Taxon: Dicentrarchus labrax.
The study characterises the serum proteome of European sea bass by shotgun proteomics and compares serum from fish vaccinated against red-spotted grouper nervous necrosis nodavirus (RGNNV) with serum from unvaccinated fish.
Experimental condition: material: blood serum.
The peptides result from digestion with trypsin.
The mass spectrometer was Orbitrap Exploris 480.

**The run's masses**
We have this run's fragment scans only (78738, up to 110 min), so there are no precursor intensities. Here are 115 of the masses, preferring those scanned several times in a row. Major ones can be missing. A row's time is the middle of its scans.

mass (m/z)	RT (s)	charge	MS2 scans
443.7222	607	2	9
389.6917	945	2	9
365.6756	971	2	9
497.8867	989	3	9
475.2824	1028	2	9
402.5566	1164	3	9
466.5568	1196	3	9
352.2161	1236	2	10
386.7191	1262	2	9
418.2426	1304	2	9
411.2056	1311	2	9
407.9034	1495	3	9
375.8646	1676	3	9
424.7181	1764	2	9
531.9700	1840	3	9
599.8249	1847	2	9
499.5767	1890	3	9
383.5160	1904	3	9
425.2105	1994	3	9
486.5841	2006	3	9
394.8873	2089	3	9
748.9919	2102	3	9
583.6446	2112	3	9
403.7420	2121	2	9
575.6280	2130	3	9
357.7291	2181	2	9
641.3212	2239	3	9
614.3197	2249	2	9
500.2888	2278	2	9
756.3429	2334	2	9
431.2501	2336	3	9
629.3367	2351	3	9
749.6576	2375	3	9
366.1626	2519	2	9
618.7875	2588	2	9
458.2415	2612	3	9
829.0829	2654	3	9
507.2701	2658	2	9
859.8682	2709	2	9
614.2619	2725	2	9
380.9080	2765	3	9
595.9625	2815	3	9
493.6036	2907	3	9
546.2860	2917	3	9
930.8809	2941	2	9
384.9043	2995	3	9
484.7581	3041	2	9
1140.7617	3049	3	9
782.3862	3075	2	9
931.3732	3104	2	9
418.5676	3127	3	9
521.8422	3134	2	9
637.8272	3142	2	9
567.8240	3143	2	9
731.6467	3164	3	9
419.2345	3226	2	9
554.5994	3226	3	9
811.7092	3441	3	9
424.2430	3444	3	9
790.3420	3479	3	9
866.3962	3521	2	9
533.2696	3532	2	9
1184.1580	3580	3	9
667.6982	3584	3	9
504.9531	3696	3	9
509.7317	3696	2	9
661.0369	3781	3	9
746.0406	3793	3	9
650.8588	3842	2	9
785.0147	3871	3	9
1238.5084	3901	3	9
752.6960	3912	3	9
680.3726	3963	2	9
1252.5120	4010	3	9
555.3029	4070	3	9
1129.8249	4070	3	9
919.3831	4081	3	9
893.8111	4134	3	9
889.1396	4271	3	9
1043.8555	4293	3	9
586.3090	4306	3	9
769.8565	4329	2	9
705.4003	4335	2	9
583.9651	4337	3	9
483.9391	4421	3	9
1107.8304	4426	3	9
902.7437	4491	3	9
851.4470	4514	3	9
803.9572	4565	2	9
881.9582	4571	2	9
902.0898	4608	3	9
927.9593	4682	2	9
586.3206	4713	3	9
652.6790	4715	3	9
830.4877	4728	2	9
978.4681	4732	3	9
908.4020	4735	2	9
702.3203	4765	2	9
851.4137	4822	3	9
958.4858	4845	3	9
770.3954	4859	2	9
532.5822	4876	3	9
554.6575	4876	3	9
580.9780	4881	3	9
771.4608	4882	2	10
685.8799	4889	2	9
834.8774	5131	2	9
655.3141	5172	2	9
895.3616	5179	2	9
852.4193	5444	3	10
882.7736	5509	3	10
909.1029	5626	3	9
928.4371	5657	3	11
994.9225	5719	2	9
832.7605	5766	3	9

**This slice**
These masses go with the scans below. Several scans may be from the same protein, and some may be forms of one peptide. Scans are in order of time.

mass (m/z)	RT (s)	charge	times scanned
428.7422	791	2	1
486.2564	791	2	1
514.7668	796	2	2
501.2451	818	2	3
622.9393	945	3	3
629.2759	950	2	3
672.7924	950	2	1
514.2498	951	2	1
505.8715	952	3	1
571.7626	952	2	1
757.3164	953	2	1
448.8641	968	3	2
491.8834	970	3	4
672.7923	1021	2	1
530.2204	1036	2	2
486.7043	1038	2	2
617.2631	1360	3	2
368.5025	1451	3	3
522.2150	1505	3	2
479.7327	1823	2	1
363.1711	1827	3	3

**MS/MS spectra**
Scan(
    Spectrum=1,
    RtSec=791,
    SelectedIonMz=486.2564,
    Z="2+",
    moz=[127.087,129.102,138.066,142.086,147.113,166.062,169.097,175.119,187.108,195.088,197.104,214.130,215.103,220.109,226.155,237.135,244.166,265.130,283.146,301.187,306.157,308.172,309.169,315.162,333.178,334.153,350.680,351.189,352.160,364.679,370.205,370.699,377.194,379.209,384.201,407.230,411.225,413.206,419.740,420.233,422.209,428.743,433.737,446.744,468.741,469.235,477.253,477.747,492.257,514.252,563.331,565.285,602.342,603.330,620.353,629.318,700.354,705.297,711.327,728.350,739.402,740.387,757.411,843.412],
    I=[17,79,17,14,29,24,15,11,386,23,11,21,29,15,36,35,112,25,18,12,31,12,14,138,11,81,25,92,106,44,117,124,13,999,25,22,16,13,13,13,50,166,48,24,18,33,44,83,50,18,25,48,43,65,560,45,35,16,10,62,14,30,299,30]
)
Fragment ions:
| m/z | ion |
|---|---|
| 129.102 | y1-H2O |
| 147.113 | y1 |
| 187.108 | a2 |
| 195.088 | int(HG) |
| 214.130 | int(GR) |
| 215.103 | b2 |
| 226.155 | y2-H2O |
| 237.135 | int(VH) |
| 244.166 | y2 |
| 283.146 | b5²⁺ |
| 334.153 | b3-H2O |
| 351.189 | int(HGR) |
| 352.160 | b3 |
| 364.679 | b6²⁺ |
| 370.699 | y6-NH3²⁺ |
| 377.194 | int(GRY) |
| 379.209 | y6²⁺ |
| 407.230 | y3 |
| 413.206 | b7²⁺ |
| 420.233 | y7-NH3²⁺ |
| 428.743 | y7²⁺ |
| 477.253 | precursor-H2O²⁺ |
| 477.747 | precursor-NH3²⁺ |
| 514.252 | int(HGRY) |
| 563.331 | y4 |
| 565.285 | b5 |
| 603.330 | y5-NH3 |
| 620.353 | y5 |
| 700.354 | a6 |
| 711.327 | b6-NH3 |
| 728.350 | b6 |
| 740.387 | y6-NH3 |
| 757.411 | y6 |
Leading candidate: DVHGRYPK [0.99]
Source protein: Hemopexin (D5A7I0)

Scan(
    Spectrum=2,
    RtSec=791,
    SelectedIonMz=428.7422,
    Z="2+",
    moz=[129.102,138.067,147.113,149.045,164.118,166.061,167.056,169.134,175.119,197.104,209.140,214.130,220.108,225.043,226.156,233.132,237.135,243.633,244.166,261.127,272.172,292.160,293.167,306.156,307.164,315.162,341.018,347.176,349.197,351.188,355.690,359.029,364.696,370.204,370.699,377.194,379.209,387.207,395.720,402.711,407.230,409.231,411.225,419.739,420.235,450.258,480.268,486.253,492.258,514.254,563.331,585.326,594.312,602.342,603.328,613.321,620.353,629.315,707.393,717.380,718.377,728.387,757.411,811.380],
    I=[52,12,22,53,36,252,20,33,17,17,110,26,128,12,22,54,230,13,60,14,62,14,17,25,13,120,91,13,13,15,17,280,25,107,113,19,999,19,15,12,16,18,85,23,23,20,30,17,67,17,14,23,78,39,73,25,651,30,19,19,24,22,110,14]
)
Compared with scan 1, this peptide measures about 115.03 Da lighter. The peaks in common include scan 1's y1, y2, y3, y4, y5, y6 and y6²⁺. Shifted by that mass, divided by the ion's charge: that scan's b3 to 237.135 (b2 here), b5 to 450.258 (b4 here), b6 to 613.321 (b5 here), b6²⁺ to 307.164 (b5²⁺ here), b7²⁺ to 355.690 (b6²⁺ here).
Fragment ions:
| m/z | ion |
|---|---|
| 129.102 | y1-H2O |
| 147.113 | y1 |
| 209.140 | a2 |
| 214.130 | int(GR) |
| 226.156 | y2-H2O |
| 237.135 | b2 |
| 244.166 | y2 |
| 307.164 | b5²⁺ |
| 347.176 | b6-NH3²⁺ |
| 351.188 | int(HGR) |
| 355.690 | b6²⁺ |
| 370.699 | y6-NH3²⁺ |
| 377.194 | int(GRY) |
| 379.209 | y6²⁺ |
| 407.230 | y3 |
| 419.739 | precursor-H2O²⁺ |
| 420.235 | precursor-NH3²⁺ |
| 450.258 | b4 |
| 514.254 | int(HGRY) |
| 563.331 | y4 |
| 585.326 | a5 |
| 603.328 | y5-NH3 |
| 613.321 | b5 |
| 620.353 | y5 |
| 757.411 | y6 |
Leading candidate: VHGRYPK [0.99]
Source protein: Hemopexin (D5A7I0)

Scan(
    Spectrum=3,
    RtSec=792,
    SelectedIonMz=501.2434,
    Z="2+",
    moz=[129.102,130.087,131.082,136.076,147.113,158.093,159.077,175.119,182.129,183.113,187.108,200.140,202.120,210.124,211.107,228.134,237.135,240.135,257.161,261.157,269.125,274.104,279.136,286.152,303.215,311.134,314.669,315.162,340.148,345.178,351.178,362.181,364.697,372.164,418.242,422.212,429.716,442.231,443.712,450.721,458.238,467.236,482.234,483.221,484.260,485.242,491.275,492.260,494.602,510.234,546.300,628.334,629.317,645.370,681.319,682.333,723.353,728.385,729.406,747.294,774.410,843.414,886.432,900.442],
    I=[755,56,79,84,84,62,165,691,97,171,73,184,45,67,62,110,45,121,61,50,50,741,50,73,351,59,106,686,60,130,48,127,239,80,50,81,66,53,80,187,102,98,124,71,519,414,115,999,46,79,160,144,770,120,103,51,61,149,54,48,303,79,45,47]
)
Fragment ions:
| m/z | ion |
|---|---|
| 131.082 | a2 |
| 136.076 | immonium Y |
| 159.077 | b2 |
| 237.135 | int(VH) |
| 274.104 | b3 |
| 279.136 | y2 |
| 315.162 | y5²⁺ |
| 362.181 | b7²⁺ |
| 364.697 | y6²⁺ |
| 422.212 | y7²⁺ |
| 443.712 | b8²⁺ |
| 450.721 | y8²⁺ |
| 482.234 | a5 |
| 492.260 | y4 |
| 510.234 | b5 |
| 629.317 | y5 |
| 723.353 | b7 |
| 728.385 | y6 |
| 843.414 | y7 |
| 900.442 | y8 |
Leading candidate: TGDVHGRYP [0.99]
Source protein: Hemopexin (D5A7I0)

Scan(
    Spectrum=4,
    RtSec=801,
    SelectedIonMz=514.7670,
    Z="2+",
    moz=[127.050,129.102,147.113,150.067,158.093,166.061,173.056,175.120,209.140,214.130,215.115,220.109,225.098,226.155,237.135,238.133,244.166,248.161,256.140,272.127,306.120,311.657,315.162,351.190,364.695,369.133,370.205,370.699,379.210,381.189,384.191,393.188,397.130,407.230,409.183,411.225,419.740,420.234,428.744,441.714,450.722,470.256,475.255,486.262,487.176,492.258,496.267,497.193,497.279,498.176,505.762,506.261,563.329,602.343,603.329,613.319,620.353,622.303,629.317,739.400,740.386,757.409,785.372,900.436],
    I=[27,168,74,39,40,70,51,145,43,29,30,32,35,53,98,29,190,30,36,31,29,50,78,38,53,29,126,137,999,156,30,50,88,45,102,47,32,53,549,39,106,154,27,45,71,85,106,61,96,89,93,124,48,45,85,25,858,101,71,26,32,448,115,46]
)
Against scan 1, this peptide measures about 57.02 Da heavier. Recurring here: that scan's y1, y2, y3, y4, y5, y6, y6²⁺ and y7²⁺. Moved by the same mass, divided by the ion's charge: that scan's b2 to 272.127 (b3 here), b3 to 409.183 (b4 here), b5 to 622.303 (b6 here), b5²⁺ to 311.657 (b6²⁺ here), b6 to 785.372 (b7 here).
Fragment ions:
| m/z | ion |
|---|---|
| 129.102 | y1-H2O |
| 147.113 | y1 |
| 173.056 | b2 |
| 209.140 | int(VH-CO) |
| 214.130 | int(GR) |
| 226.155 | y2-H2O |
| 237.135 | int(VH) |
| 244.166 | y2 |
| 272.127 | b3 |
| 311.657 | b6²⁺ |
| 351.190 | int(HGR) |
| 370.699 | y6-NH3²⁺ |
| 379.210 | y6²⁺ |
| 381.189 | a4 |
| 393.188 | b7²⁺ |
| 407.230 | y3 |
| 409.183 | b4 |
| 420.234 | y7-NH3²⁺ |
| 428.744 | y7²⁺ |
| 441.714 | b8²⁺ |
| 486.262 | y8²⁺ |
| 505.762 | precursor-H2O²⁺ |
| 506.261 | precursor-NH3²⁺ |
| 563.329 | y4 |
| 603.329 | y5-NH3 |
| 620.353 | y5 |
| 622.303 | b6 |
| 740.386 | y6-NH3 |
| 757.409 | y6 |
| 785.372 | b7 |
Leading candidate: GDVHGRYPK [0.99]
Source protein: Hemopexin (D5A7I0)

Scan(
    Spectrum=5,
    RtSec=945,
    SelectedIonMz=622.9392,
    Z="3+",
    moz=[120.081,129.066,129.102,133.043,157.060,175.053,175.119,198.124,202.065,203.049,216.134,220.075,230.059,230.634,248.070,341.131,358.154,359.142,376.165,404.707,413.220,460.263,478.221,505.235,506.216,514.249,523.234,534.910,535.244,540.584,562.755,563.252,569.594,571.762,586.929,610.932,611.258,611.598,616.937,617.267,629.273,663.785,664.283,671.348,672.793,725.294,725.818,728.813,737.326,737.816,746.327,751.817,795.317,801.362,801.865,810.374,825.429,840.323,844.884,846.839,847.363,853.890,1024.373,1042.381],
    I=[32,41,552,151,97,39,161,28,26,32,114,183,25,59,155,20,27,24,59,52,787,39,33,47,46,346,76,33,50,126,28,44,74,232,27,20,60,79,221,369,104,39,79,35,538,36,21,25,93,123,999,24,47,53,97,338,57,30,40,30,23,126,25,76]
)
Fragment ions:
| m/z | ion |
|---|---|
| 120.081 | immonium F |
| 133.043 | a1 |
| 175.119 | y1 |
| 198.124 | int(SK-H2O) |
| 216.134 | int(SK) |
| 220.075 | a2 |
| 230.059 | b2-H2O |
| 230.634 | y3²⁺ |
| 248.070 | b2 |
| 358.154 | b3-H2O |
| 359.142 | b3-NH3 |
| 376.165 | b3 |
| 404.707 | y6-NH3²⁺ |
| 413.220 | y6²⁺ |
| 460.263 | y3 |
| 514.249 | y8²⁺ |
| 523.234 | b4 |
| 540.584 | y13³⁺ |
| 562.755 | y9-H2O²⁺ |
| 563.252 | y9-NH3²⁺ |
| 569.594 | y14³⁺ |
| 571.762 | y9²⁺ |
| 616.937 | precursor-H2O³⁺ |
| 617.267 | precursor-NH3³⁺ |
| 629.273 | y10²⁺ |
| 663.785 | y11-H2O²⁺ |
| 664.283 | y11-NH3²⁺ |
| 671.348 | y5-NH3 |
| 672.793 | y11²⁺ |
| 725.294 | b6 |
| 737.326 | y12-H2O²⁺ |
| 737.816 | y12-NH3²⁺ |
| 746.327 | y12²⁺ |
| 801.362 | y13-H2O²⁺ |
| 801.865 | y13-NH3²⁺ |
| 810.374 | y13²⁺ |
| 825.429 | y6 |
| 840.323 | b7 |
| 844.884 | y14-H2O²⁺ |
| 853.890 | y14²⁺ |
| 1024.373 | b9-H2O |
| 1042.381 | b9 |
Leading candidate: C[Carbamidomethyl]SKFSDDSDHVERER [0.99]
Source protein: Hemopexin (D5A7I0)

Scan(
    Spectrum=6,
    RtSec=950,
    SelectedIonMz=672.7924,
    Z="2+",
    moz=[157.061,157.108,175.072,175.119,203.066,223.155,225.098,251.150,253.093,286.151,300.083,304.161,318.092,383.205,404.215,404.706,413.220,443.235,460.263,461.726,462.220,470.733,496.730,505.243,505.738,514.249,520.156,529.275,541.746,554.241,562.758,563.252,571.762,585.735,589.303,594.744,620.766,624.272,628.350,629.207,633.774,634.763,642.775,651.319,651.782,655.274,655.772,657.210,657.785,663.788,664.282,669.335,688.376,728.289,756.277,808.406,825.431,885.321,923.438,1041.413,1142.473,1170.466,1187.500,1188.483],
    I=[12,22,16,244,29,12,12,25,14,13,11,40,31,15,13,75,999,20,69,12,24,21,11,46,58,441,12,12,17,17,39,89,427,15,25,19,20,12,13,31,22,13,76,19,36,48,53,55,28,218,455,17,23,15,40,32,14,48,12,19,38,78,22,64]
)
Against scan 5, this peptide measures about 522.23 Da lighter. Recurring here: scan 5's y1, y3, y6, y6²⁺, y8²⁺ and y9²⁺. Moved by the same mass: that scan's b6 to 203.066 (b2 here), b7 to 318.092 (b3 here), b9 to 520.156 (b5 here).
Fragment ions:
| m/z | ion |
|---|---|
| 157.108 | y1-H2O |
| 175.072 | a2 |
| 175.119 | y1 |
| 203.066 | b2 |
| 225.098 | int(DH-CO) |
| 253.093 | int(DH) |
| 286.151 | y2-H2O |
| 300.083 | b3-H2O |
| 304.161 | y2 |
| 318.092 | b3 |
| 404.215 | y6-H2O²⁺ |
| 404.706 | y6-NH3²⁺ |
| 413.220 | y6²⁺ |
| 443.235 | y3-NH3 |
| 460.263 | y3 |
| 461.726 | y7-H2O²⁺ |
| 462.220 | y7-NH3²⁺ |
| 470.733 | y7²⁺ |
| 505.243 | y8-H2O²⁺ |
| 505.738 | y8-NH3²⁺ |
| 514.249 | y8²⁺ |
| 520.156 | b5 |
| 562.758 | y9-H2O²⁺ |
| 563.252 | y9-NH3²⁺ |
| 571.762 | y9²⁺ |
| 585.735 | b10²⁺ |
| 589.303 | y4 |
| 620.766 | y10-NH3²⁺ |
| 657.210 | b6 |
| 663.788 | precursor-H2O²⁺ |
| 664.282 | precursor-NH3²⁺ |
| 688.376 | y5 |
| 728.289 | a7 |
| 756.277 | b7 |
| 808.406 | y6-NH3 |
| 825.431 | y6 |
| 885.321 | b8 |
| 923.438 | y7-NH3 |
| 1041.413 | b9 |
| 1142.473 | a10 |
| 1170.466 | b10 |
Leading candidate: SDDSDHVERER [0.99]
Source protein: Hemopexin (D5A7I0)

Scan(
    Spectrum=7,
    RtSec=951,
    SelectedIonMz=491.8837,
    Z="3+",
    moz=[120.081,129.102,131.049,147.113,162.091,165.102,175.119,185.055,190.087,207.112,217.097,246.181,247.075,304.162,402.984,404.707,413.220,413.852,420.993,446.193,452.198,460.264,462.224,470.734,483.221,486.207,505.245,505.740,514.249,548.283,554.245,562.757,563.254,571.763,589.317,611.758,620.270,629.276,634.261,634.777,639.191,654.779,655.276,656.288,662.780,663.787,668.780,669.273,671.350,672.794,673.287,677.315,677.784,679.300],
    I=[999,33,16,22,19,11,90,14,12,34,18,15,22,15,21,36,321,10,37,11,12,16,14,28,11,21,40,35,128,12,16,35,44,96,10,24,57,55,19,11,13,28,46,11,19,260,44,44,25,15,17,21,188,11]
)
Against scan 6, this peptide measures about 129.06 Da heavier. The peaks in common include that scan's y1, y2, y3, y6²⁺, y7²⁺, y8²⁺ and y9²⁺.
Fragment ions:
| m/z | ion |
|---|---|
| 120.081 | immonium F |
| 175.119 | y1 |
| 185.055 | int(S[Dehydrated]D) |
| 217.097 | b2 |
| 304.162 | y2 |
| 404.707 | y6-NH3²⁺ |
| 413.220 | y6²⁺ |
| 460.264 | y3 |
| 462.224 | y7-NH3²⁺ |
| 470.734 | y7²⁺ |
| 486.207 | precursor-NH3³⁺ |
| 505.245 | y8-H2O²⁺ |
| 505.740 | y8-NH3²⁺ |
| 514.249 | y8²⁺ |
| 562.757 | y9-H2O²⁺ |
| 563.254 | y9-NH3²⁺ |
| 571.763 | y9²⁺ |
| 620.270 | y10-H2O²⁺ |
| 629.276 | y10²⁺ |
| 654.779 | y11-H2O²⁺ |
| 655.276 | y11-NH3²⁺ |
| 663.787 | y11²⁺ |
| 671.350 | y5-NH3 |
Leading candidate: FS[Dehydrated]DDSDHVERER [0.55]; FSD[Dehydrated]DSDHVERER [0.20]; FSDD[Dehydrated]SDHVERER [0.05]
The fragments leave the site open.
Source protein: Hemopexin (D5A7I0)

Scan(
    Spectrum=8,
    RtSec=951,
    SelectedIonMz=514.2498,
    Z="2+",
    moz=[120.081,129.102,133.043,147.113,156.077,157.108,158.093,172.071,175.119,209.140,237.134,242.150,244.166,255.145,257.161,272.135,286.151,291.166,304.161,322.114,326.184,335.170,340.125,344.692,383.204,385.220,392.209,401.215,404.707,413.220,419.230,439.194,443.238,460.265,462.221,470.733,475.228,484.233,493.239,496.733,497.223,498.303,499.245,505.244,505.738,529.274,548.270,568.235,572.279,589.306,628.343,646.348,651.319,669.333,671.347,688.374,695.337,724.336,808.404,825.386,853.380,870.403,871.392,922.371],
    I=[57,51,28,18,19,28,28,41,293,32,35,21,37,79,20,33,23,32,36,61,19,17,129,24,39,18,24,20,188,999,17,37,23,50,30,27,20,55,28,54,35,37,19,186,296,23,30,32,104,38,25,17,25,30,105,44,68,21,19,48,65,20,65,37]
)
Relative to scan 6, the neutral mass is about 317.09 Da lighter. Shared peaks include that scan's y1, y2, y3, y4, y5, y6²⁺ and y7²⁺. Moved by the same mass: that scan's b6 to 340.125 (b3 here), b7 to 439.194 (b4 here), b8 to 568.235 (b5 here), b9 to 724.336 (b6 here), b10 to 853.380 (b7 here).
Fragment ions:
| m/z | ion |
|---|---|
| 157.108 | y1-H2O |
| 158.093 | y1-NH3 |
| 175.119 | y1 |
| 209.140 | int(HV-CO) |
| 237.134 | int(HV) |
| 286.151 | y2-H2O |
| 304.161 | y2 |
| 322.114 | b3-H2O |
| 340.125 | b3 |
| 344.692 | y5²⁺ |
| 385.220 | int(VER) |
| 404.707 | y6-NH3²⁺ |
| 413.220 | y6²⁺ |
| 439.194 | b4 |
| 443.238 | y3-NH3 |
| 460.265 | y3 |
| 462.221 | y7-NH3²⁺ |
| 470.733 | y7²⁺ |
| 505.244 | precursor-H2O²⁺ |
| 505.738 | precursor-NH3²⁺ |
| 568.235 | b5 |
| 572.279 | y4-NH3 |
| 589.306 | y4 |
| 671.347 | y5-NH3 |
| 688.374 | y5 |
| 724.336 | b6 |
| 808.404 | y6-NH3 |
| 825.386 | a7 |
| 853.380 | b7 |
Leading candidate: SDHVERER [0.99]
Source protein: Hemopexin (D5A7I0)

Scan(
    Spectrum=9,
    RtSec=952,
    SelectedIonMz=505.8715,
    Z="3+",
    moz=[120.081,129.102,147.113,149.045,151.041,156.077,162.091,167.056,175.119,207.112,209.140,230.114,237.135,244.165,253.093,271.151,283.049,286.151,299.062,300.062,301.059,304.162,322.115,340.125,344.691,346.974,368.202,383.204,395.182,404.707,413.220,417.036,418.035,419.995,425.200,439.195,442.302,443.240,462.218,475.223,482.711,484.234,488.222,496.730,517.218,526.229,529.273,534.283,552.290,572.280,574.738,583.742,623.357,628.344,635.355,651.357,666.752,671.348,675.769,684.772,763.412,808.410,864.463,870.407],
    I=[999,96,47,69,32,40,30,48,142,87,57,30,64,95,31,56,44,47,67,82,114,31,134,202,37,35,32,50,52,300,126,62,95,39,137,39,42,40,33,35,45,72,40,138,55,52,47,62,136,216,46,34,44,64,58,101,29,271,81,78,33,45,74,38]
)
Against scan 6, the neutral mass is about 171.02 Da heavier. Recurring here: that scan's y1, y2 and y6²⁺.
Fragment ions:
| m/z | ion |
|---|---|
| 120.081 | immonium F |
| 175.119 | y1 |
| 207.112 | a2 |
| 209.140 | int(HV-CO) |
| 237.135 | int(HV) |
| 286.151 | y2-H2O |
| 304.162 | y2 |
| 344.691 | y5²⁺ |
| 404.707 | y6-NH3²⁺ |
| 413.220 | y6²⁺ |
| 443.240 | y3-NH3 |
| 482.711 | y7²⁺ |
| 517.218 | y8-H2O²⁺ |
| 526.229 | y8²⁺ |
| 572.280 | y4-NH3 |
| 574.738 | y9-H2O²⁺ |
| 583.742 | y9²⁺ |
| 671.348 | y5-NH3 |
| 675.769 | y11-H2O²⁺ |
| 684.772 | y11²⁺ |
| 808.410 | y6-NH3 |
Leading candidate: FSDDSDHVERER with an aluminium ion in place of three protons (+23.958 Da); the site is not settled [0.90]
Source protein: Hemopexin (D5A7I0)

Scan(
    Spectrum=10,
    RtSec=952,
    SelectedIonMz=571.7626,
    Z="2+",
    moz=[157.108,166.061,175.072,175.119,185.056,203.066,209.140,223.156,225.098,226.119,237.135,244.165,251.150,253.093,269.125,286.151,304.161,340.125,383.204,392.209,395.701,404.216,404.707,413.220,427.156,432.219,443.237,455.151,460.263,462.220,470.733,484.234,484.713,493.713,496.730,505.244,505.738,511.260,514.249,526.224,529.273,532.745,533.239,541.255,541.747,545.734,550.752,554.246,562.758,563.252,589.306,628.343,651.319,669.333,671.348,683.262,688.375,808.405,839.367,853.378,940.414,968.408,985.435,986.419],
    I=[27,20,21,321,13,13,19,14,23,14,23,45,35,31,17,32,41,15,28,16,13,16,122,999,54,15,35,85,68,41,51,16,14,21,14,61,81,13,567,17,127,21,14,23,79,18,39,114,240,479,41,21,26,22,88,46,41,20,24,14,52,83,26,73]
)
Relative to scan 8, this peptide measures about 115.03 Da heavier. Recurring here: scan 8's y1, y2, y3, y4, y5, y6²⁺ and y7²⁺. Shifted by that mass: that scan's b3 to 455.151 (b4 here), b5 to 683.262 (b6 here), b6 to 839.367 (b7 here), b7 to 968.408 (b8 here).
Fragment ions:
| m/z | ion |
|---|---|
| 157.108 | y1-H2O |
| 175.072 | a2 |
| 175.119 | y1 |
| 185.056 | b2-H2O |
| 203.066 | b2 |
| 209.140 | int(HV-CO) |
| 225.098 | int(DH-CO) |
| 237.135 | int(HV) |
| 253.093 | int(DH) |
| 286.151 | y2-H2O |
| 304.161 | y2 |
| 340.125 | int(SDH) |
| 404.216 | y6-H2O²⁺ |
| 404.707 | y6-NH3²⁺ |
| 413.220 | y6²⁺ |
| 427.156 | a4 |
| 443.237 | y3-NH3 |
| 455.151 | b4 |
| 460.263 | y3 |
| 462.220 | y7-NH3²⁺ |
| 470.733 | y7²⁺ |
| 505.244 | y8-H2O²⁺ |
| 505.738 | y8-NH3²⁺ |
| 514.249 | y8²⁺ |
| 562.758 | precursor-H2O²⁺ |
| 563.252 | precursor-NH3²⁺ |
| 589.306 | y4 |
| 671.348 | y5-NH3 |
| 683.262 | b6 |
| 688.375 | y5 |
| 808.405 | y6-NH3 |
| 839.367 | b7 |
| 940.414 | a8 |
| 968.408 | b8 |
Leading candidate: DSDHVERER [0.99]
Source protein: Hemopexin (D5A7I0)

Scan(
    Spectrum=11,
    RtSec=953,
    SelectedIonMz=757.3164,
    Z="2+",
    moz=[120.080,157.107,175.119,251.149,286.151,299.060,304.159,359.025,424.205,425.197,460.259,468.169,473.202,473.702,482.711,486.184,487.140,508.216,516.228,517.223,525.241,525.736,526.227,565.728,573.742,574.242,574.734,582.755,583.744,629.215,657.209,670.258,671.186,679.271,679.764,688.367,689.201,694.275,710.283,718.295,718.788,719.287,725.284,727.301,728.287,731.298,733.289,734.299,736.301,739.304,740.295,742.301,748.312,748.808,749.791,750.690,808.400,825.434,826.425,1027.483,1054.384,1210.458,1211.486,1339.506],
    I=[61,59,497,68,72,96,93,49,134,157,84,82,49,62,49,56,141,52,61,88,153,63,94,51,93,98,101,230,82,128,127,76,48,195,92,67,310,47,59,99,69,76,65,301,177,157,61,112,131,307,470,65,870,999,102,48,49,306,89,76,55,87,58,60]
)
Against scan 6, the neutral mass is about 169.05 Da heavier. Shared peaks include scan 6's y1, y2, y3, y5 and y6. Moved by the same mass, divided by the ion's charge: scan 6's b3 to 487.140 (b4 here), b5 to 689.201 (b6 here), b9 to 1210.458 (b10 here), b10 to 1339.506 (b11 here), b10²⁺ to 670.258 (b11²⁺ here).
Fragment ions:
| m/z | ion |
|---|---|
| 120.080 | immonium F |
| 157.107 | y1-H2O |
| 175.119 | y1 |
| 286.151 | y2-H2O |
| 304.159 | y2 |
| 460.259 | y3 |
| 487.140 | b4 |
| 670.258 | b11²⁺ |
| 671.186 | b6-H2O |
| 688.367 | y5 |
| 689.201 | b6 |
| 748.312 | precursor-H2O²⁺ |
| 748.808 | precursor-NH3²⁺ |
| 808.400 | y6-NH3 |
| 825.434 | y6 |
| 1027.483 | y8 |
| 1210.458 | b10 |
| 1339.506 | b11 |
Leading candidate: FSDDSDHVERER with a sodium ion in place of a proton (+21.982 Da); the site is not settled [0.90]
Source protein: Hemopexin (D5A7I0)

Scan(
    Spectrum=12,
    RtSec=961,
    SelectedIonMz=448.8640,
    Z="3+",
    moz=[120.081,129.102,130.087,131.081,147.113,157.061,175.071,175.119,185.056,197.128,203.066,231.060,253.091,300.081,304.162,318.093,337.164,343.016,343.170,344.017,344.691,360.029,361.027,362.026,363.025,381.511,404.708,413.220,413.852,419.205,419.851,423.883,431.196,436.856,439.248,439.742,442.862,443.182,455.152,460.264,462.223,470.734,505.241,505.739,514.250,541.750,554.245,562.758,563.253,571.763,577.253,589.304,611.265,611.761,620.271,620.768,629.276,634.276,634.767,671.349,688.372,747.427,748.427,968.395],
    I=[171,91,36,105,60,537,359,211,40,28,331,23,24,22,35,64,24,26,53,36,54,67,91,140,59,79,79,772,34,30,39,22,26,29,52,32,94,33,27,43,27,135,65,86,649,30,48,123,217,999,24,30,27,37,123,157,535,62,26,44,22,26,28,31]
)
Same neutral mass as scan 6, in a different charge state and at about the same time. Recurring here: scan 6's y2, y3, y4, y5, y6²⁺, y7²⁺, y8²⁺ and y9²⁺.
Fragment ions:
| m/z | ion |
|---|---|
| 175.071 | a2 |
| 175.119 | y1 |
| 185.056 | b2-H2O |
| 203.066 | b2 |
| 231.060 | int(DD) |
| 253.091 | int(DH) |
| 300.081 | b3-H2O |
| 304.162 | y2 |
| 318.093 | b3 |
| 343.170 | y8³⁺ |
| 344.691 | y5²⁺ |
| 381.511 | y9³⁺ |
| 404.708 | y6-NH3²⁺ |
| 413.220 | y6²⁺ |
| 419.851 | y10³⁺ |
| 442.862 | precursor-H2O³⁺ |
| 455.152 | int(DSDH) |
| 460.264 | y3 |
| 462.223 | y7-NH3²⁺ |
| 470.734 | y7²⁺ |
| 505.241 | y8-H2O²⁺ |
| 505.739 | y8-NH3²⁺ |
| 514.250 | y8²⁺ |
| 562.758 | y9-H2O²⁺ |
| 563.253 | y9-NH3²⁺ |
| 571.763 | y9²⁺ |
| 589.304 | y4 |
| 620.271 | y10-H2O²⁺ |
| 620.768 | y10-NH3²⁺ |
| 629.276 | y10²⁺ |
| 671.349 | y5-NH3 |
| 688.372 | y5 |
Leading candidate: SDDSDHVERER [0.99]
Source protein: Hemopexin (D5A7I0)

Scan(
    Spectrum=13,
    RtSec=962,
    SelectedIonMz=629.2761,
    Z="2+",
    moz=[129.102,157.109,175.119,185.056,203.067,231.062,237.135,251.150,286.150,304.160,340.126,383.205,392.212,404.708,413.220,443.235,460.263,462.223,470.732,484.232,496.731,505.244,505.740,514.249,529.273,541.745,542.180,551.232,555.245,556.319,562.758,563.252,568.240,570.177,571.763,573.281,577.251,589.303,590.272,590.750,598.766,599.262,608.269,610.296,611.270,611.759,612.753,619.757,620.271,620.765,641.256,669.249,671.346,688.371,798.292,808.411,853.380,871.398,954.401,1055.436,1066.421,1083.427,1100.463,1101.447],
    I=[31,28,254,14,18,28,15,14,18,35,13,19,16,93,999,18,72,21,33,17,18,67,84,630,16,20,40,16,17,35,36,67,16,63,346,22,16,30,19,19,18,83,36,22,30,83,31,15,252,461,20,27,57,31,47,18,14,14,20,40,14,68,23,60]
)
Relative to scan 12, this peptide measures about 87.03 Da lighter. Shared peaks include scan 12's y2, y3, y4, y5, y6²⁺, y7²⁺, y8²⁺ and y9²⁺. Shifted by that mass: scan 12's b3 to 231.062 (b2 here).
Fragment ions:
| m/z | ion |
|---|---|
| 157.109 | y1-H2O |
| 175.119 | y1 |
| 203.067 | a2 |
| 231.062 | b2 |
| 237.135 | int(HV) |
| 286.150 | y2-H2O |
| 304.160 | y2 |
| 340.126 | int(SDH) |
| 404.708 | y6-NH3²⁺ |
| 413.220 | y6²⁺ |
| 443.235 | y3-NH3 |
| 460.263 | y3 |
| 462.223 | y7-NH3²⁺ |
| 470.732 | y7²⁺ |
| 505.244 | y8-H2O²⁺ |
| 505.740 | y8-NH3²⁺ |
| 514.249 | y8²⁺ |
| 562.758 | y9-H2O²⁺ |
| 563.252 | y9-NH3²⁺ |
| 570.177 | b5 |
| 571.763 | y9²⁺ |
| 589.303 | y4 |
| 620.271 | precursor-H2O²⁺ |
| 620.765 | precursor-NH3²⁺ |
| 641.256 | a6 |
| 669.249 | b6 |
| 671.346 | y5-NH3 |
| 688.371 | y5 |
| 798.292 | b7 |
| 808.411 | y6-NH3 |
| 954.401 | b8 |
| 1055.436 | a9 |
| 1066.421 | b9-NH3 |
| 1083.427 | b9 |
Leading candidate: DDSDHVERER [0.99]
Source protein: Hemopexin (D5A7I0)

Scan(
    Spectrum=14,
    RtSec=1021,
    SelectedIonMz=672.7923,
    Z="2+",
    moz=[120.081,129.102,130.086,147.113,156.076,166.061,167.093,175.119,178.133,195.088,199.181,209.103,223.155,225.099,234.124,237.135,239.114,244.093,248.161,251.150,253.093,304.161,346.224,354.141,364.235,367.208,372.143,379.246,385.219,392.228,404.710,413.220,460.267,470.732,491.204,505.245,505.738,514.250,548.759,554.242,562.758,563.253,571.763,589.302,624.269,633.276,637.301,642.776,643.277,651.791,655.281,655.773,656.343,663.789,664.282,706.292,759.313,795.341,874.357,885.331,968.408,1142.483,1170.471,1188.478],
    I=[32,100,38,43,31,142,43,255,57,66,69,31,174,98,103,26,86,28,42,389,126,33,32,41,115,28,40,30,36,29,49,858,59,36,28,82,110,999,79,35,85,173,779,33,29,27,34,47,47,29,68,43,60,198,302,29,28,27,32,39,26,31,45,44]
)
The same neutral mass as scan 12, in a different charge state. Recurring here: scan 12's y1, y2, y3, y4, y6²⁺, y7²⁺, y8²⁺ and y9²⁺.
Fragment ions:
| m/z | ion |
|---|---|
| 175.119 | y1 |
| 225.099 | int(DH-CO) |
| 237.135 | int(HV) |
| 253.093 | int(DH) |
| 304.161 | y2 |
| 367.208 | int(VER-H2O) |
| 385.219 | int(VER) |
| 404.710 | y6-NH3²⁺ |
| 413.220 | y6²⁺ |
| 460.267 | y3 |
| 470.732 | y7²⁺ |
| 505.245 | y8-H2O²⁺ |
| 505.738 | y8-NH3²⁺ |
| 514.250 | y8²⁺ |
| 562.758 | y9-H2O²⁺ |
| 563.253 | y9-NH3²⁺ |
| 571.763 | y9²⁺ |
| 589.302 | y4 |
| 663.789 | precursor-H2O²⁺ |
| 664.282 | precursor-NH3²⁺ |
| 885.331 | b8 |
| 1170.471 | b10 |
Leading candidate: SDDSDHVERER [0.99]
Source protein: Hemopexin (D5A7I0)

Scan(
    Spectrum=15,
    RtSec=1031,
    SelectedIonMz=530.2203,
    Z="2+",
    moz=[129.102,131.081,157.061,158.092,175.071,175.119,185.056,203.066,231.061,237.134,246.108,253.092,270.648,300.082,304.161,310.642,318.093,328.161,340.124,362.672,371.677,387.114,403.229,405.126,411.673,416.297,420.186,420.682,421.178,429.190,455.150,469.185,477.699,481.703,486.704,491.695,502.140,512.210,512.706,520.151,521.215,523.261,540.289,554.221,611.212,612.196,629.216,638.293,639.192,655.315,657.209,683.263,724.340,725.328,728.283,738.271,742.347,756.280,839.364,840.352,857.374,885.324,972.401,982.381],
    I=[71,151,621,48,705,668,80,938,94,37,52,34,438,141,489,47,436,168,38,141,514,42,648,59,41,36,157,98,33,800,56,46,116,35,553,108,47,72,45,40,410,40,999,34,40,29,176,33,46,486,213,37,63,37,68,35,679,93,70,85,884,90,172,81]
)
Compared with scan 14, the neutral mass is about 285.14 Da lighter. Recurring here: scan 14's b8, y1 and y2. Moved by the same mass, divided by the ion's charge: scan 14's y6²⁺ to 270.648 (y4²⁺ here), y7²⁺ to 328.161 (y5²⁺ here), y8²⁺ to 371.677 (y6²⁺ here), y9²⁺ to 429.190 (y7²⁺ here).
Fragment ions:
| m/z | ion |
|---|---|
| 158.092 | y1-NH3 |
| 175.071 | a2 |
| 175.119 | y1 |
| 185.056 | b2-H2O |
| 203.066 | b2 |
| 231.061 | int(DD) |
| 237.134 | int(HV) |
| 253.092 | int(DH) |
| 270.648 | y4²⁺ |
| 300.082 | b3-H2O |
| 304.161 | y2 |
| 318.093 | b3 |
| 328.161 | y5²⁺ |
| 340.124 | int(SDH) |
| 362.672 | y6-H2O²⁺ |
| 371.677 | y6²⁺ |
| 387.114 | b4-H2O |
| 403.229 | y3 |
| 405.126 | b4 |
| 420.186 | y7-H2O²⁺ |
| 420.682 | y7-NH3²⁺ |
| 429.190 | y7²⁺ |
| 455.150 | int(DSDH) |
| 477.699 | y8-H2O²⁺ |
| 486.704 | y8²⁺ |
| 502.140 | b5-H2O |
| 520.151 | b5 |
| 521.215 | precursor-H2O²⁺ |
| 523.261 | y4-NH3 |
| 540.289 | y4 |
| 629.216 | a6 |
| 638.293 | y5-NH3 |
| 655.315 | y5 |
| 657.209 | b6 |
| 724.340 | y6-H2O |
| 728.283 | a7 |
| 738.271 | b7-H2O |
| 742.347 | y6 |
| 756.280 | b7 |
| 839.364 | y7-H2O |
| 840.352 | y7-NH3 |
| 857.374 | y7 |
| 885.324 | b8 |
| 972.401 | y8 |
Leading candidate: SDDSDHVER [0.99]
Source protein: Hemopexin (D5A7I0)

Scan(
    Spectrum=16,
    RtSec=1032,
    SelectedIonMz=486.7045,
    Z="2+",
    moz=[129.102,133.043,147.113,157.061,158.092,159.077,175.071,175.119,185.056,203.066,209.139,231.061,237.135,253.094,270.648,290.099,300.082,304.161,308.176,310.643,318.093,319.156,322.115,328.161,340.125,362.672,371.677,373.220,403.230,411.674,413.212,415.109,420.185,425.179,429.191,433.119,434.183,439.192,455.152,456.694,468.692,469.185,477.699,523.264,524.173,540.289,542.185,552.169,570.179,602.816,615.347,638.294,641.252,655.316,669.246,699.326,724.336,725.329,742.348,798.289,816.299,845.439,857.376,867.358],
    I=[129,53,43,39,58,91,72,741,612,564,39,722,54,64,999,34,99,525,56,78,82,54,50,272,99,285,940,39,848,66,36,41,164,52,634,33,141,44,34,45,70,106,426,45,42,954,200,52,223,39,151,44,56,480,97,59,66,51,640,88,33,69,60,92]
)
Compared with scan 15, this peptide measures about 87.03 Da lighter. Recurring here: that scan's y4, y4²⁺, y5, y5²⁺, y6, y6²⁺, y7 and y7²⁺. Moved by the same mass: scan 15's b3 to 231.061 (b2 here), b4 to 318.093 (b3 here), b5 to 433.119 (b4 here), b6 to 570.179 (b5 here), b7 to 669.246 (b6 here).
Fragment ions:
| m/z | ion |
|---|---|
| 158.092 | y1-NH3 |
| 175.119 | y1 |
| 203.066 | a2 |
| 209.139 | int(HV-CO) |
| 231.061 | b2 |
| 237.135 | int(HV) |
| 253.094 | int(DH) |
| 270.648 | y4²⁺ |
| 290.099 | a3 |
| 300.082 | b3-H2O |
| 304.161 | y2 |
| 318.093 | b3 |
| 319.156 | y5-H2O²⁺ |
| 322.115 | int(SDH-H2O) |
| 328.161 | y5²⁺ |
| 340.125 | int(SDH) |
| 362.672 | y6-H2O²⁺ |
| 371.677 | y6²⁺ |
| 403.230 | y3 |
| 415.109 | b4-H2O |
| 420.185 | y7-H2O²⁺ |
| 429.191 | y7²⁺ |
| 433.119 | b4 |
| 439.192 | int(SDHV) |
| 455.152 | int(DSDH) |
| 477.699 | precursor-H2O²⁺ |
| 523.264 | y4-NH3 |
| 540.289 | y4 |
| 542.185 | a5 |
| 552.169 | b5-H2O |
| 570.179 | b5 |
| 638.294 | y5-NH3 |
| 641.252 | a6 |
| 655.316 | y5 |
| 669.246 | b6 |
| 724.336 | y6-H2O |
| 742.348 | y6 |
| 798.289 | b7 |
| 857.376 | y7 |
Leading candidate: DDSDHVER [0.99]
Source protein: Hemopexin (D5A7I0)

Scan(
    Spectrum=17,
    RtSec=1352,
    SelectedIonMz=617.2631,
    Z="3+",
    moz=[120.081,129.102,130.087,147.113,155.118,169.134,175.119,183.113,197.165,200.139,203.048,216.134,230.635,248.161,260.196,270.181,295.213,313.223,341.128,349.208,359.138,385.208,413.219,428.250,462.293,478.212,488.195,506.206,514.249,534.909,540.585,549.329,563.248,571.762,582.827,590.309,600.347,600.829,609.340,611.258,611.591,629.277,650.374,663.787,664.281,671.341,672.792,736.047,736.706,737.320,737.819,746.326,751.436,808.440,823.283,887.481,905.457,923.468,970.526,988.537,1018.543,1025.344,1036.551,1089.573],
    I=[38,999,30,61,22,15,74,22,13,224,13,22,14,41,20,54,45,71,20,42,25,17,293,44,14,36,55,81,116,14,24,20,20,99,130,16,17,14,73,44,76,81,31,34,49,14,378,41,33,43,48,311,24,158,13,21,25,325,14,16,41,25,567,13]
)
Compared with scan 5, the neutral mass is about 17.03 Da lighter. Shared peaks include that scan's y3²⁺, y6²⁺, y8²⁺, y9²⁺, y10²⁺, y11²⁺, y12²⁺ and y13³⁺. Moved by the same mass: that scan's b3 to 359.138, b4 to 506.206, b9 to 1025.344.
Fragment ions:
| m/z | ion |
|---|---|
| 120.081 | immonium F |
| 175.119 | y1 |
| 203.048 | a2 |
| 230.635 | y3²⁺ |
| 341.128 | b3-H2O |
| 359.138 | b3 |
| 413.219 | y6²⁺ |
| 478.212 | a4 |
| 488.195 | b4-H2O |
| 506.206 | b4 |
| 514.249 | y8²⁺ |
| 540.585 | y13³⁺ |
| 563.248 | y9-NH3²⁺ |
| 571.762 | y9²⁺ |
| 611.258 | precursor-H2O³⁺ |
| 611.591 | precursor-NH3³⁺ |
| 629.277 | y10²⁺ |
| 663.787 | y11-H2O²⁺ |
| 664.281 | y11-NH3²⁺ |
| 671.341 | y5-NH3 |
| 672.792 | y11²⁺ |
| 737.320 | y12-H2O²⁺ |
| 737.819 | y12-NH3²⁺ |
| 746.326 | y12²⁺ |
| 1025.344 | b9 |
Leading candidate: C[Pyro-carbamidomethyl]SKFSDDSDHVERER [0.70]
Source protein: Hemopexin (D5A7I0), if the peptide is right

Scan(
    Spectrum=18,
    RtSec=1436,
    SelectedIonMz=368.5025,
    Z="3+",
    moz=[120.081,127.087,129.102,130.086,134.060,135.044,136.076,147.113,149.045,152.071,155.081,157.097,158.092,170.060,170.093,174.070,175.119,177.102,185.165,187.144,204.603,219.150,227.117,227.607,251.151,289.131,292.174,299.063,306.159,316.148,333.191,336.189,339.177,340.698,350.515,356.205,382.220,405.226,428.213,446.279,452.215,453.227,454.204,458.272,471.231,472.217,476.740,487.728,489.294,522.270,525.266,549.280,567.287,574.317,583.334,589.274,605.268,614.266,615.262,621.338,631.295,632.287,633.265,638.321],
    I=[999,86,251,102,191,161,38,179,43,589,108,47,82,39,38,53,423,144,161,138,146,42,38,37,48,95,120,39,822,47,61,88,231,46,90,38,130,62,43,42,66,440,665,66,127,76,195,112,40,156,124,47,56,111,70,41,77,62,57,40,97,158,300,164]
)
Fragment ions:
| m/z | ion |
|---|---|
| 120.081 | immonium F |
| 136.076 | immonium Y |
| 158.092 | y1-NH3 |
| 170.093 | b3-H2O²⁺ |
| 175.119 | y1 |
| 227.607 | b4-H2O²⁺ |
| 339.177 | b3-H2O |
| 405.226 | y3-CH4SO |
| 452.215 | y6²⁺ |
| 454.204 | b4-H2O |
| 472.217 | b4 |
| 487.728 | y7²⁺ |
| 615.262 | y4-NH3 |
| 632.287 | y4 |
Leading candidate: EARDYFM[Oxidation]R [0.95]
Source protein: Hemopexin (D5A7I0)

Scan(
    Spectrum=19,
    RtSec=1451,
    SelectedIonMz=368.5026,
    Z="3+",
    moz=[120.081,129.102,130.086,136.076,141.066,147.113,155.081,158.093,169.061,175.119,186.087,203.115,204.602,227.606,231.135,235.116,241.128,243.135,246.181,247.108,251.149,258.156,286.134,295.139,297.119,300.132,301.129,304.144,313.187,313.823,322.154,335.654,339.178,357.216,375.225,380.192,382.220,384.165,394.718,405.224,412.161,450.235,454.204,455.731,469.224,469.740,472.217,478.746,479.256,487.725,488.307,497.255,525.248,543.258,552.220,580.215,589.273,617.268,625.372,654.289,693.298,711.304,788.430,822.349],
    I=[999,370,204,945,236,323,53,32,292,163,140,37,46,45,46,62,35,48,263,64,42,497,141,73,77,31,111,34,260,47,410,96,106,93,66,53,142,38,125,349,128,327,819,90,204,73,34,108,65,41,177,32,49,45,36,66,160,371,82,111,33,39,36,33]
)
The same precursor as scan 18 and at about the same time. The peaks in common include that scan's b4, y1 and y7²⁺.
Fragment ions:
| m/z | ion |
|---|---|
| 120.081 | immonium F |
| 136.076 | immonium Y |
| 158.093 | y1-NH3 |
| 175.119 | y1 |
| 203.115 | y3-CH4SO²⁺ |
| 227.606 | b4-H2O²⁺ |
| 235.116 | y3²⁺ |
| 258.156 | y2-CH4SO |
| 304.144 | y2-H2O |
| 322.154 | y2 |
| 339.178 | b3-H2O |
| 405.224 | y3-CH4SO |
| 454.204 | b4-H2O |
| 455.731 | y7-CH4SO²⁺ |
| 469.224 | y3 |
| 472.217 | b4 |
| 487.725 | y7²⁺ |
| 617.268 | b5-H2O |
Leading candidate: EARDYFM[Oxidation]R [0.99]
Source protein: Hemopexin (D5A7I0)
Looks chimeric with: EGQYHIEVK (3+), giving y1 147.113, y2 246.181, y3 375.225, y4 488.307, y5 625.372, y6 788.430

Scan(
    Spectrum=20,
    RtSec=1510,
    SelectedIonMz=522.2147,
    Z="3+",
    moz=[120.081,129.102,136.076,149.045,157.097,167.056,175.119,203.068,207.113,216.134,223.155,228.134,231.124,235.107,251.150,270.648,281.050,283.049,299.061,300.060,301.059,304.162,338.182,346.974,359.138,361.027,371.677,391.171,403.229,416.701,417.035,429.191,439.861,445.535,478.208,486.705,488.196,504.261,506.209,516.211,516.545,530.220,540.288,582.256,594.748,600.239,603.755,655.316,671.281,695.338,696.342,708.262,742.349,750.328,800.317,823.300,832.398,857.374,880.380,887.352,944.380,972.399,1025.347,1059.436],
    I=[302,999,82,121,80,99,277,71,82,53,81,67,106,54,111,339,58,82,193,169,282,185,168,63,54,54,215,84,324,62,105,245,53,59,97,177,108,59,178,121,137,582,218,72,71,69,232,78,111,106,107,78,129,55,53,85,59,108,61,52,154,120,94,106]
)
Compared with scan 15, the neutral mass is about 505.20 Da heavier. The peaks in common include that scan's y4²⁺, y5, y6, y6²⁺, y7, y7²⁺, y8 and y8²⁺. Moved by the same mass: scan 15's b2 to 708.262 (b6 here), b3 to 823.300 (b7 here), b5 to 1025.347 (b9 here).
Fragment ions:
| m/z | ion |
|---|---|
| 120.081 | immonium F |
| 175.119 | y1 |
| 203.068 | int(SD) |
| 207.113 | int(FS-CO) |
| 216.134 | int(SK) |
| 235.107 | int(FS) |
| 270.648 | y4²⁺ |
| 304.162 | y2 |
| 359.138 | b3 |
| 371.677 | y6²⁺ |
| 403.229 | y3 |
| 429.191 | y7²⁺ |
| 445.535 | y11³⁺ |
| 478.208 | a4 |
| 486.705 | y8²⁺ |
| 488.196 | b4-H2O |
| 506.209 | b4 |
| 516.211 | precursor-H2O³⁺ |
| 516.545 | precursor-NH3³⁺ |
| 530.220 | y9²⁺ |
| 540.288 | y4 |
| 594.748 | y10-H2O²⁺ |
| 603.755 | y10²⁺ |
| 655.316 | y5 |
| 708.262 | b6 |
| 742.349 | y6 |
| 823.300 | b7 |
| 857.374 | y7 |
| 972.399 | y8 |
| 1025.347 | b9 |
| 1059.436 | y9 |
Leading candidate: C[Pyro-carbamidomethyl]SKFSDDSDHVER [0.70]
Source protein: Hemopexin (D5A7I0), if the peptide is right

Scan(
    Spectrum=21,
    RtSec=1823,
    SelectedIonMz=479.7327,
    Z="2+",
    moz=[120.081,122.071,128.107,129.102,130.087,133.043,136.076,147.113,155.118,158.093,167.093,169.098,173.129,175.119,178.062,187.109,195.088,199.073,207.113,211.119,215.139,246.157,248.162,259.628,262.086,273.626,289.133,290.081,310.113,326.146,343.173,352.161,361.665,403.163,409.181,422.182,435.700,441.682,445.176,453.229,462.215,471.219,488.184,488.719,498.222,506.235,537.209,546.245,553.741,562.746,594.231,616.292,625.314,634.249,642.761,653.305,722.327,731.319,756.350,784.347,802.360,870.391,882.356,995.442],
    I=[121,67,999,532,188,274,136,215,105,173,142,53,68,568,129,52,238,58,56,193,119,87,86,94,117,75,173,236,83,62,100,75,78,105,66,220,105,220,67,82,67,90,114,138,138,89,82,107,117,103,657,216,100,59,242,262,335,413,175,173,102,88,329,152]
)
Fragment ions:
| m/z | ion |
|---|---|
| 120.081 | immonium F |
| 136.076 | immonium Y |
| 158.093 | y1-NH3 |
| 175.119 | y1 |
| 211.119 | b2-NH3 |
| 289.133 | y2-NH3 |
| 326.146 | b3-NH3 |
| 343.173 | b3 |
| 435.700 | y6-NH3²⁺ |
| 453.229 | y3 |
| 471.219 | precursor-NH3²⁺ |
| 506.235 | b4 |
| 616.292 | y4 |
| 625.314 | a5 |
| 653.305 | b5 |
| 731.319 | y5 |
| 756.350 | a6 |
| 784.347 | b6 |
| 870.391 | y6-NH3 |
Leading candidate: ARDYFMR [0.99]
Source protein: Hemopexin (D5A7I0)

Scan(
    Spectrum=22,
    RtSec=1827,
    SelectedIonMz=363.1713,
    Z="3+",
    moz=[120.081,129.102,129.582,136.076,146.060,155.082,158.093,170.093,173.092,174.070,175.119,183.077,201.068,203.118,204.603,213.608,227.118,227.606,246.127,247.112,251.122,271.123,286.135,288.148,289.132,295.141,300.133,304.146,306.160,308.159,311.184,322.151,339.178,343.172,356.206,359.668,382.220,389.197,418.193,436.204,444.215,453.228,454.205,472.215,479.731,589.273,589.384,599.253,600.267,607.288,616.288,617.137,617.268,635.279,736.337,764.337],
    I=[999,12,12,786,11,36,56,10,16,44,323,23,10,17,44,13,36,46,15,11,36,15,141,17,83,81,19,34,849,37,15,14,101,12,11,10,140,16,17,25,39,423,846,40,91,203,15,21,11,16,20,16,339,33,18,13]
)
Compared with scan 18, this peptide measures about 15.99 Da lighter. The peaks in common include scan 18's b4 and y1. Shifted by that mass, divided by the ion's charge: scan 18's y4 to 616.288, y6²⁺ to 444.215, y7²⁺ to 479.731.
Fragment ions:
| m/z | ion |
|---|---|
| 120.081 | immonium F |
| 136.076 | immonium Y |
| 158.093 | y1-NH3 |
| 170.093 | b3-H2O²⁺ |
| 173.092 | a2 |
| 175.119 | y1 |
| 183.077 | b2-H2O |
| 227.118 | y3²⁺ |
| 227.606 | b4-H2O²⁺ |
| 288.148 | y2-H2O |
| 289.132 | y2-NH3 |
| 300.133 | y4-NH3²⁺ |
| 306.160 | y2 |
| 339.178 | b3-H2O |
| 343.172 | int(ARD) |
| 436.204 | y3-NH3 |
| 444.215 | y6²⁺ |
| 453.228 | y3 |
| 454.205 | b4-H2O |
| 472.215 | b4 |
| 479.731 | y7²⁺ |
| 607.288 | a5 |
| 616.288 | y4 |
| 617.268 | b5-H2O |
| 635.279 | b5 |
| 764.337 | b6-H2O |
Leading candidate: EARDYFMR [0.99]
Source protein: Hemopexin (D5A7I0)

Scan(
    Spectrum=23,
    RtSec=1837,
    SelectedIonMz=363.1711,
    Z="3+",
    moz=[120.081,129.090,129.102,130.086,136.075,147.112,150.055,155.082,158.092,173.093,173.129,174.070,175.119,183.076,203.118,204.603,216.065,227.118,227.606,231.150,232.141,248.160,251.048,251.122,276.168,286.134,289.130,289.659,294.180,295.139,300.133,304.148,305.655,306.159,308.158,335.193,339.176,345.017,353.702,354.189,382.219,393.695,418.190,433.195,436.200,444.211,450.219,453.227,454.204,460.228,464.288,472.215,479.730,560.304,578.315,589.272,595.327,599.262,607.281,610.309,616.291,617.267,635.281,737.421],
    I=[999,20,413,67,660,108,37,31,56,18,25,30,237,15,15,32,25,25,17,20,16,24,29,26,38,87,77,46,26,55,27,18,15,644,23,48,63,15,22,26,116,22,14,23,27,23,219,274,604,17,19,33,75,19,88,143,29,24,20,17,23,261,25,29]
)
The same precursor as scan 22 and at about the same time. Shared peaks include that scan's b5, y1, y2, y3, y3²⁺, y4, y6²⁺ and y7²⁺.
Fragment ions:
| m/z | ion |
|---|---|
| 120.081 | immonium F |
| 136.075 | immonium Y |
| 158.092 | y1-NH3 |
| 173.093 | a2 |
| 175.119 | y1 |
| 183.076 | b2-H2O |
| 227.118 | y3²⁺ |
| 227.606 | b4-H2O²⁺ |
| 289.130 | y2-NH3 |
| 300.133 | y4-NH3²⁺ |
| 306.159 | y2 |
| 339.176 | b3-H2O |
| 436.200 | y3-NH3 |
| 444.211 | y6²⁺ |
| 453.227 | y3 |
| 454.204 | b4-H2O |
| 472.215 | b4 |
| 479.730 | y7²⁺ |
| 599.262 | y4-NH3 |
| 607.281 | a5 |
| 616.291 | y4 |
| 617.267 | b5-H2O |
| 635.281 | b5 |
Leading candidate: EARDYFMR [0.99]
Source protein: Hemopexin (D5A7I0)

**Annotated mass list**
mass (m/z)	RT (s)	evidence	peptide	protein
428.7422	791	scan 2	VHGRYPK	Hemopexin (D5A7I0)
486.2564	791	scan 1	DVHGRYPK	Hemopexin (D5A7I0)
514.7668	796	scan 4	GDVHGRYPK	Hemopexin (D5A7I0)
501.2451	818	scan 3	TGDVHGRYP	Hemopexin (D5A7I0)
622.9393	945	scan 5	C[Carbamidomethyl]SKFSDDSDHVERER	Hemopexin (D5A7I0)
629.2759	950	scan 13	DDSDHVERER	Hemopexin (D5A7I0)
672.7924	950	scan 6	SDDSDHVERER	Hemopexin (D5A7I0)
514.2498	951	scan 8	SDHVERER	Hemopexin (D5A7I0)
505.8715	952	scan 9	FSDDSDHVERER, carrying an aluminium ion in place of three protons (+23.958 Da) at an undetermined site	Hemopexin (D5A7I0)
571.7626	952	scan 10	DSDHVERER	Hemopexin (D5A7I0)
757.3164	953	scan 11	FSDDSDHVERER + a sodium ion in place of a proton (+21.982 Da) (site open)	Hemopexin (D5A7I0)
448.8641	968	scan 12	SDDSDHVERER	Hemopexin (D5A7I0)
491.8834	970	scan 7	FS[Dehydrated]DDSDHVERER (site uncertain)	Hemopexin (D5A7I0)
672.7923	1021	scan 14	SDDSDHVERER	Hemopexin (D5A7I0)
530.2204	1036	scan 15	SDDSDHVER	Hemopexin (D5A7I0)
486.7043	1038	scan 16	DDSDHVER	Hemopexin (D5A7I0)
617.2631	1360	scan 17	C[Pyro-carbamidomethyl]SKFSDDSDHVERER (uncertain)	Hemopexin (D5A7I0), if the peptide is right
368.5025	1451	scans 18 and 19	EARDYFM[Oxidation]R	Hemopexin (D5A7I0)
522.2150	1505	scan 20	C[Pyro-carbamidomethyl]SKFSDDSDHVER (uncertain)	Hemopexin (D5A7I0), if the peptide is right
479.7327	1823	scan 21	ARDYFMR	Hemopexin (D5A7I0)
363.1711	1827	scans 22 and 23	EARDYFMR	Hemopexin (D5A7I0)

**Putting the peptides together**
- Scans 1, 2, 3, 4, 5, 6, 7, 8, 9, 10, 11, 12, 13, 14, 15, 16, 18, 19, 21, 22 and 23: 14 peptides of Hemopexin (D5A7I0). These scans cover residues 205-237 of its 427 residues. Scans 17 and 20 may belong here too.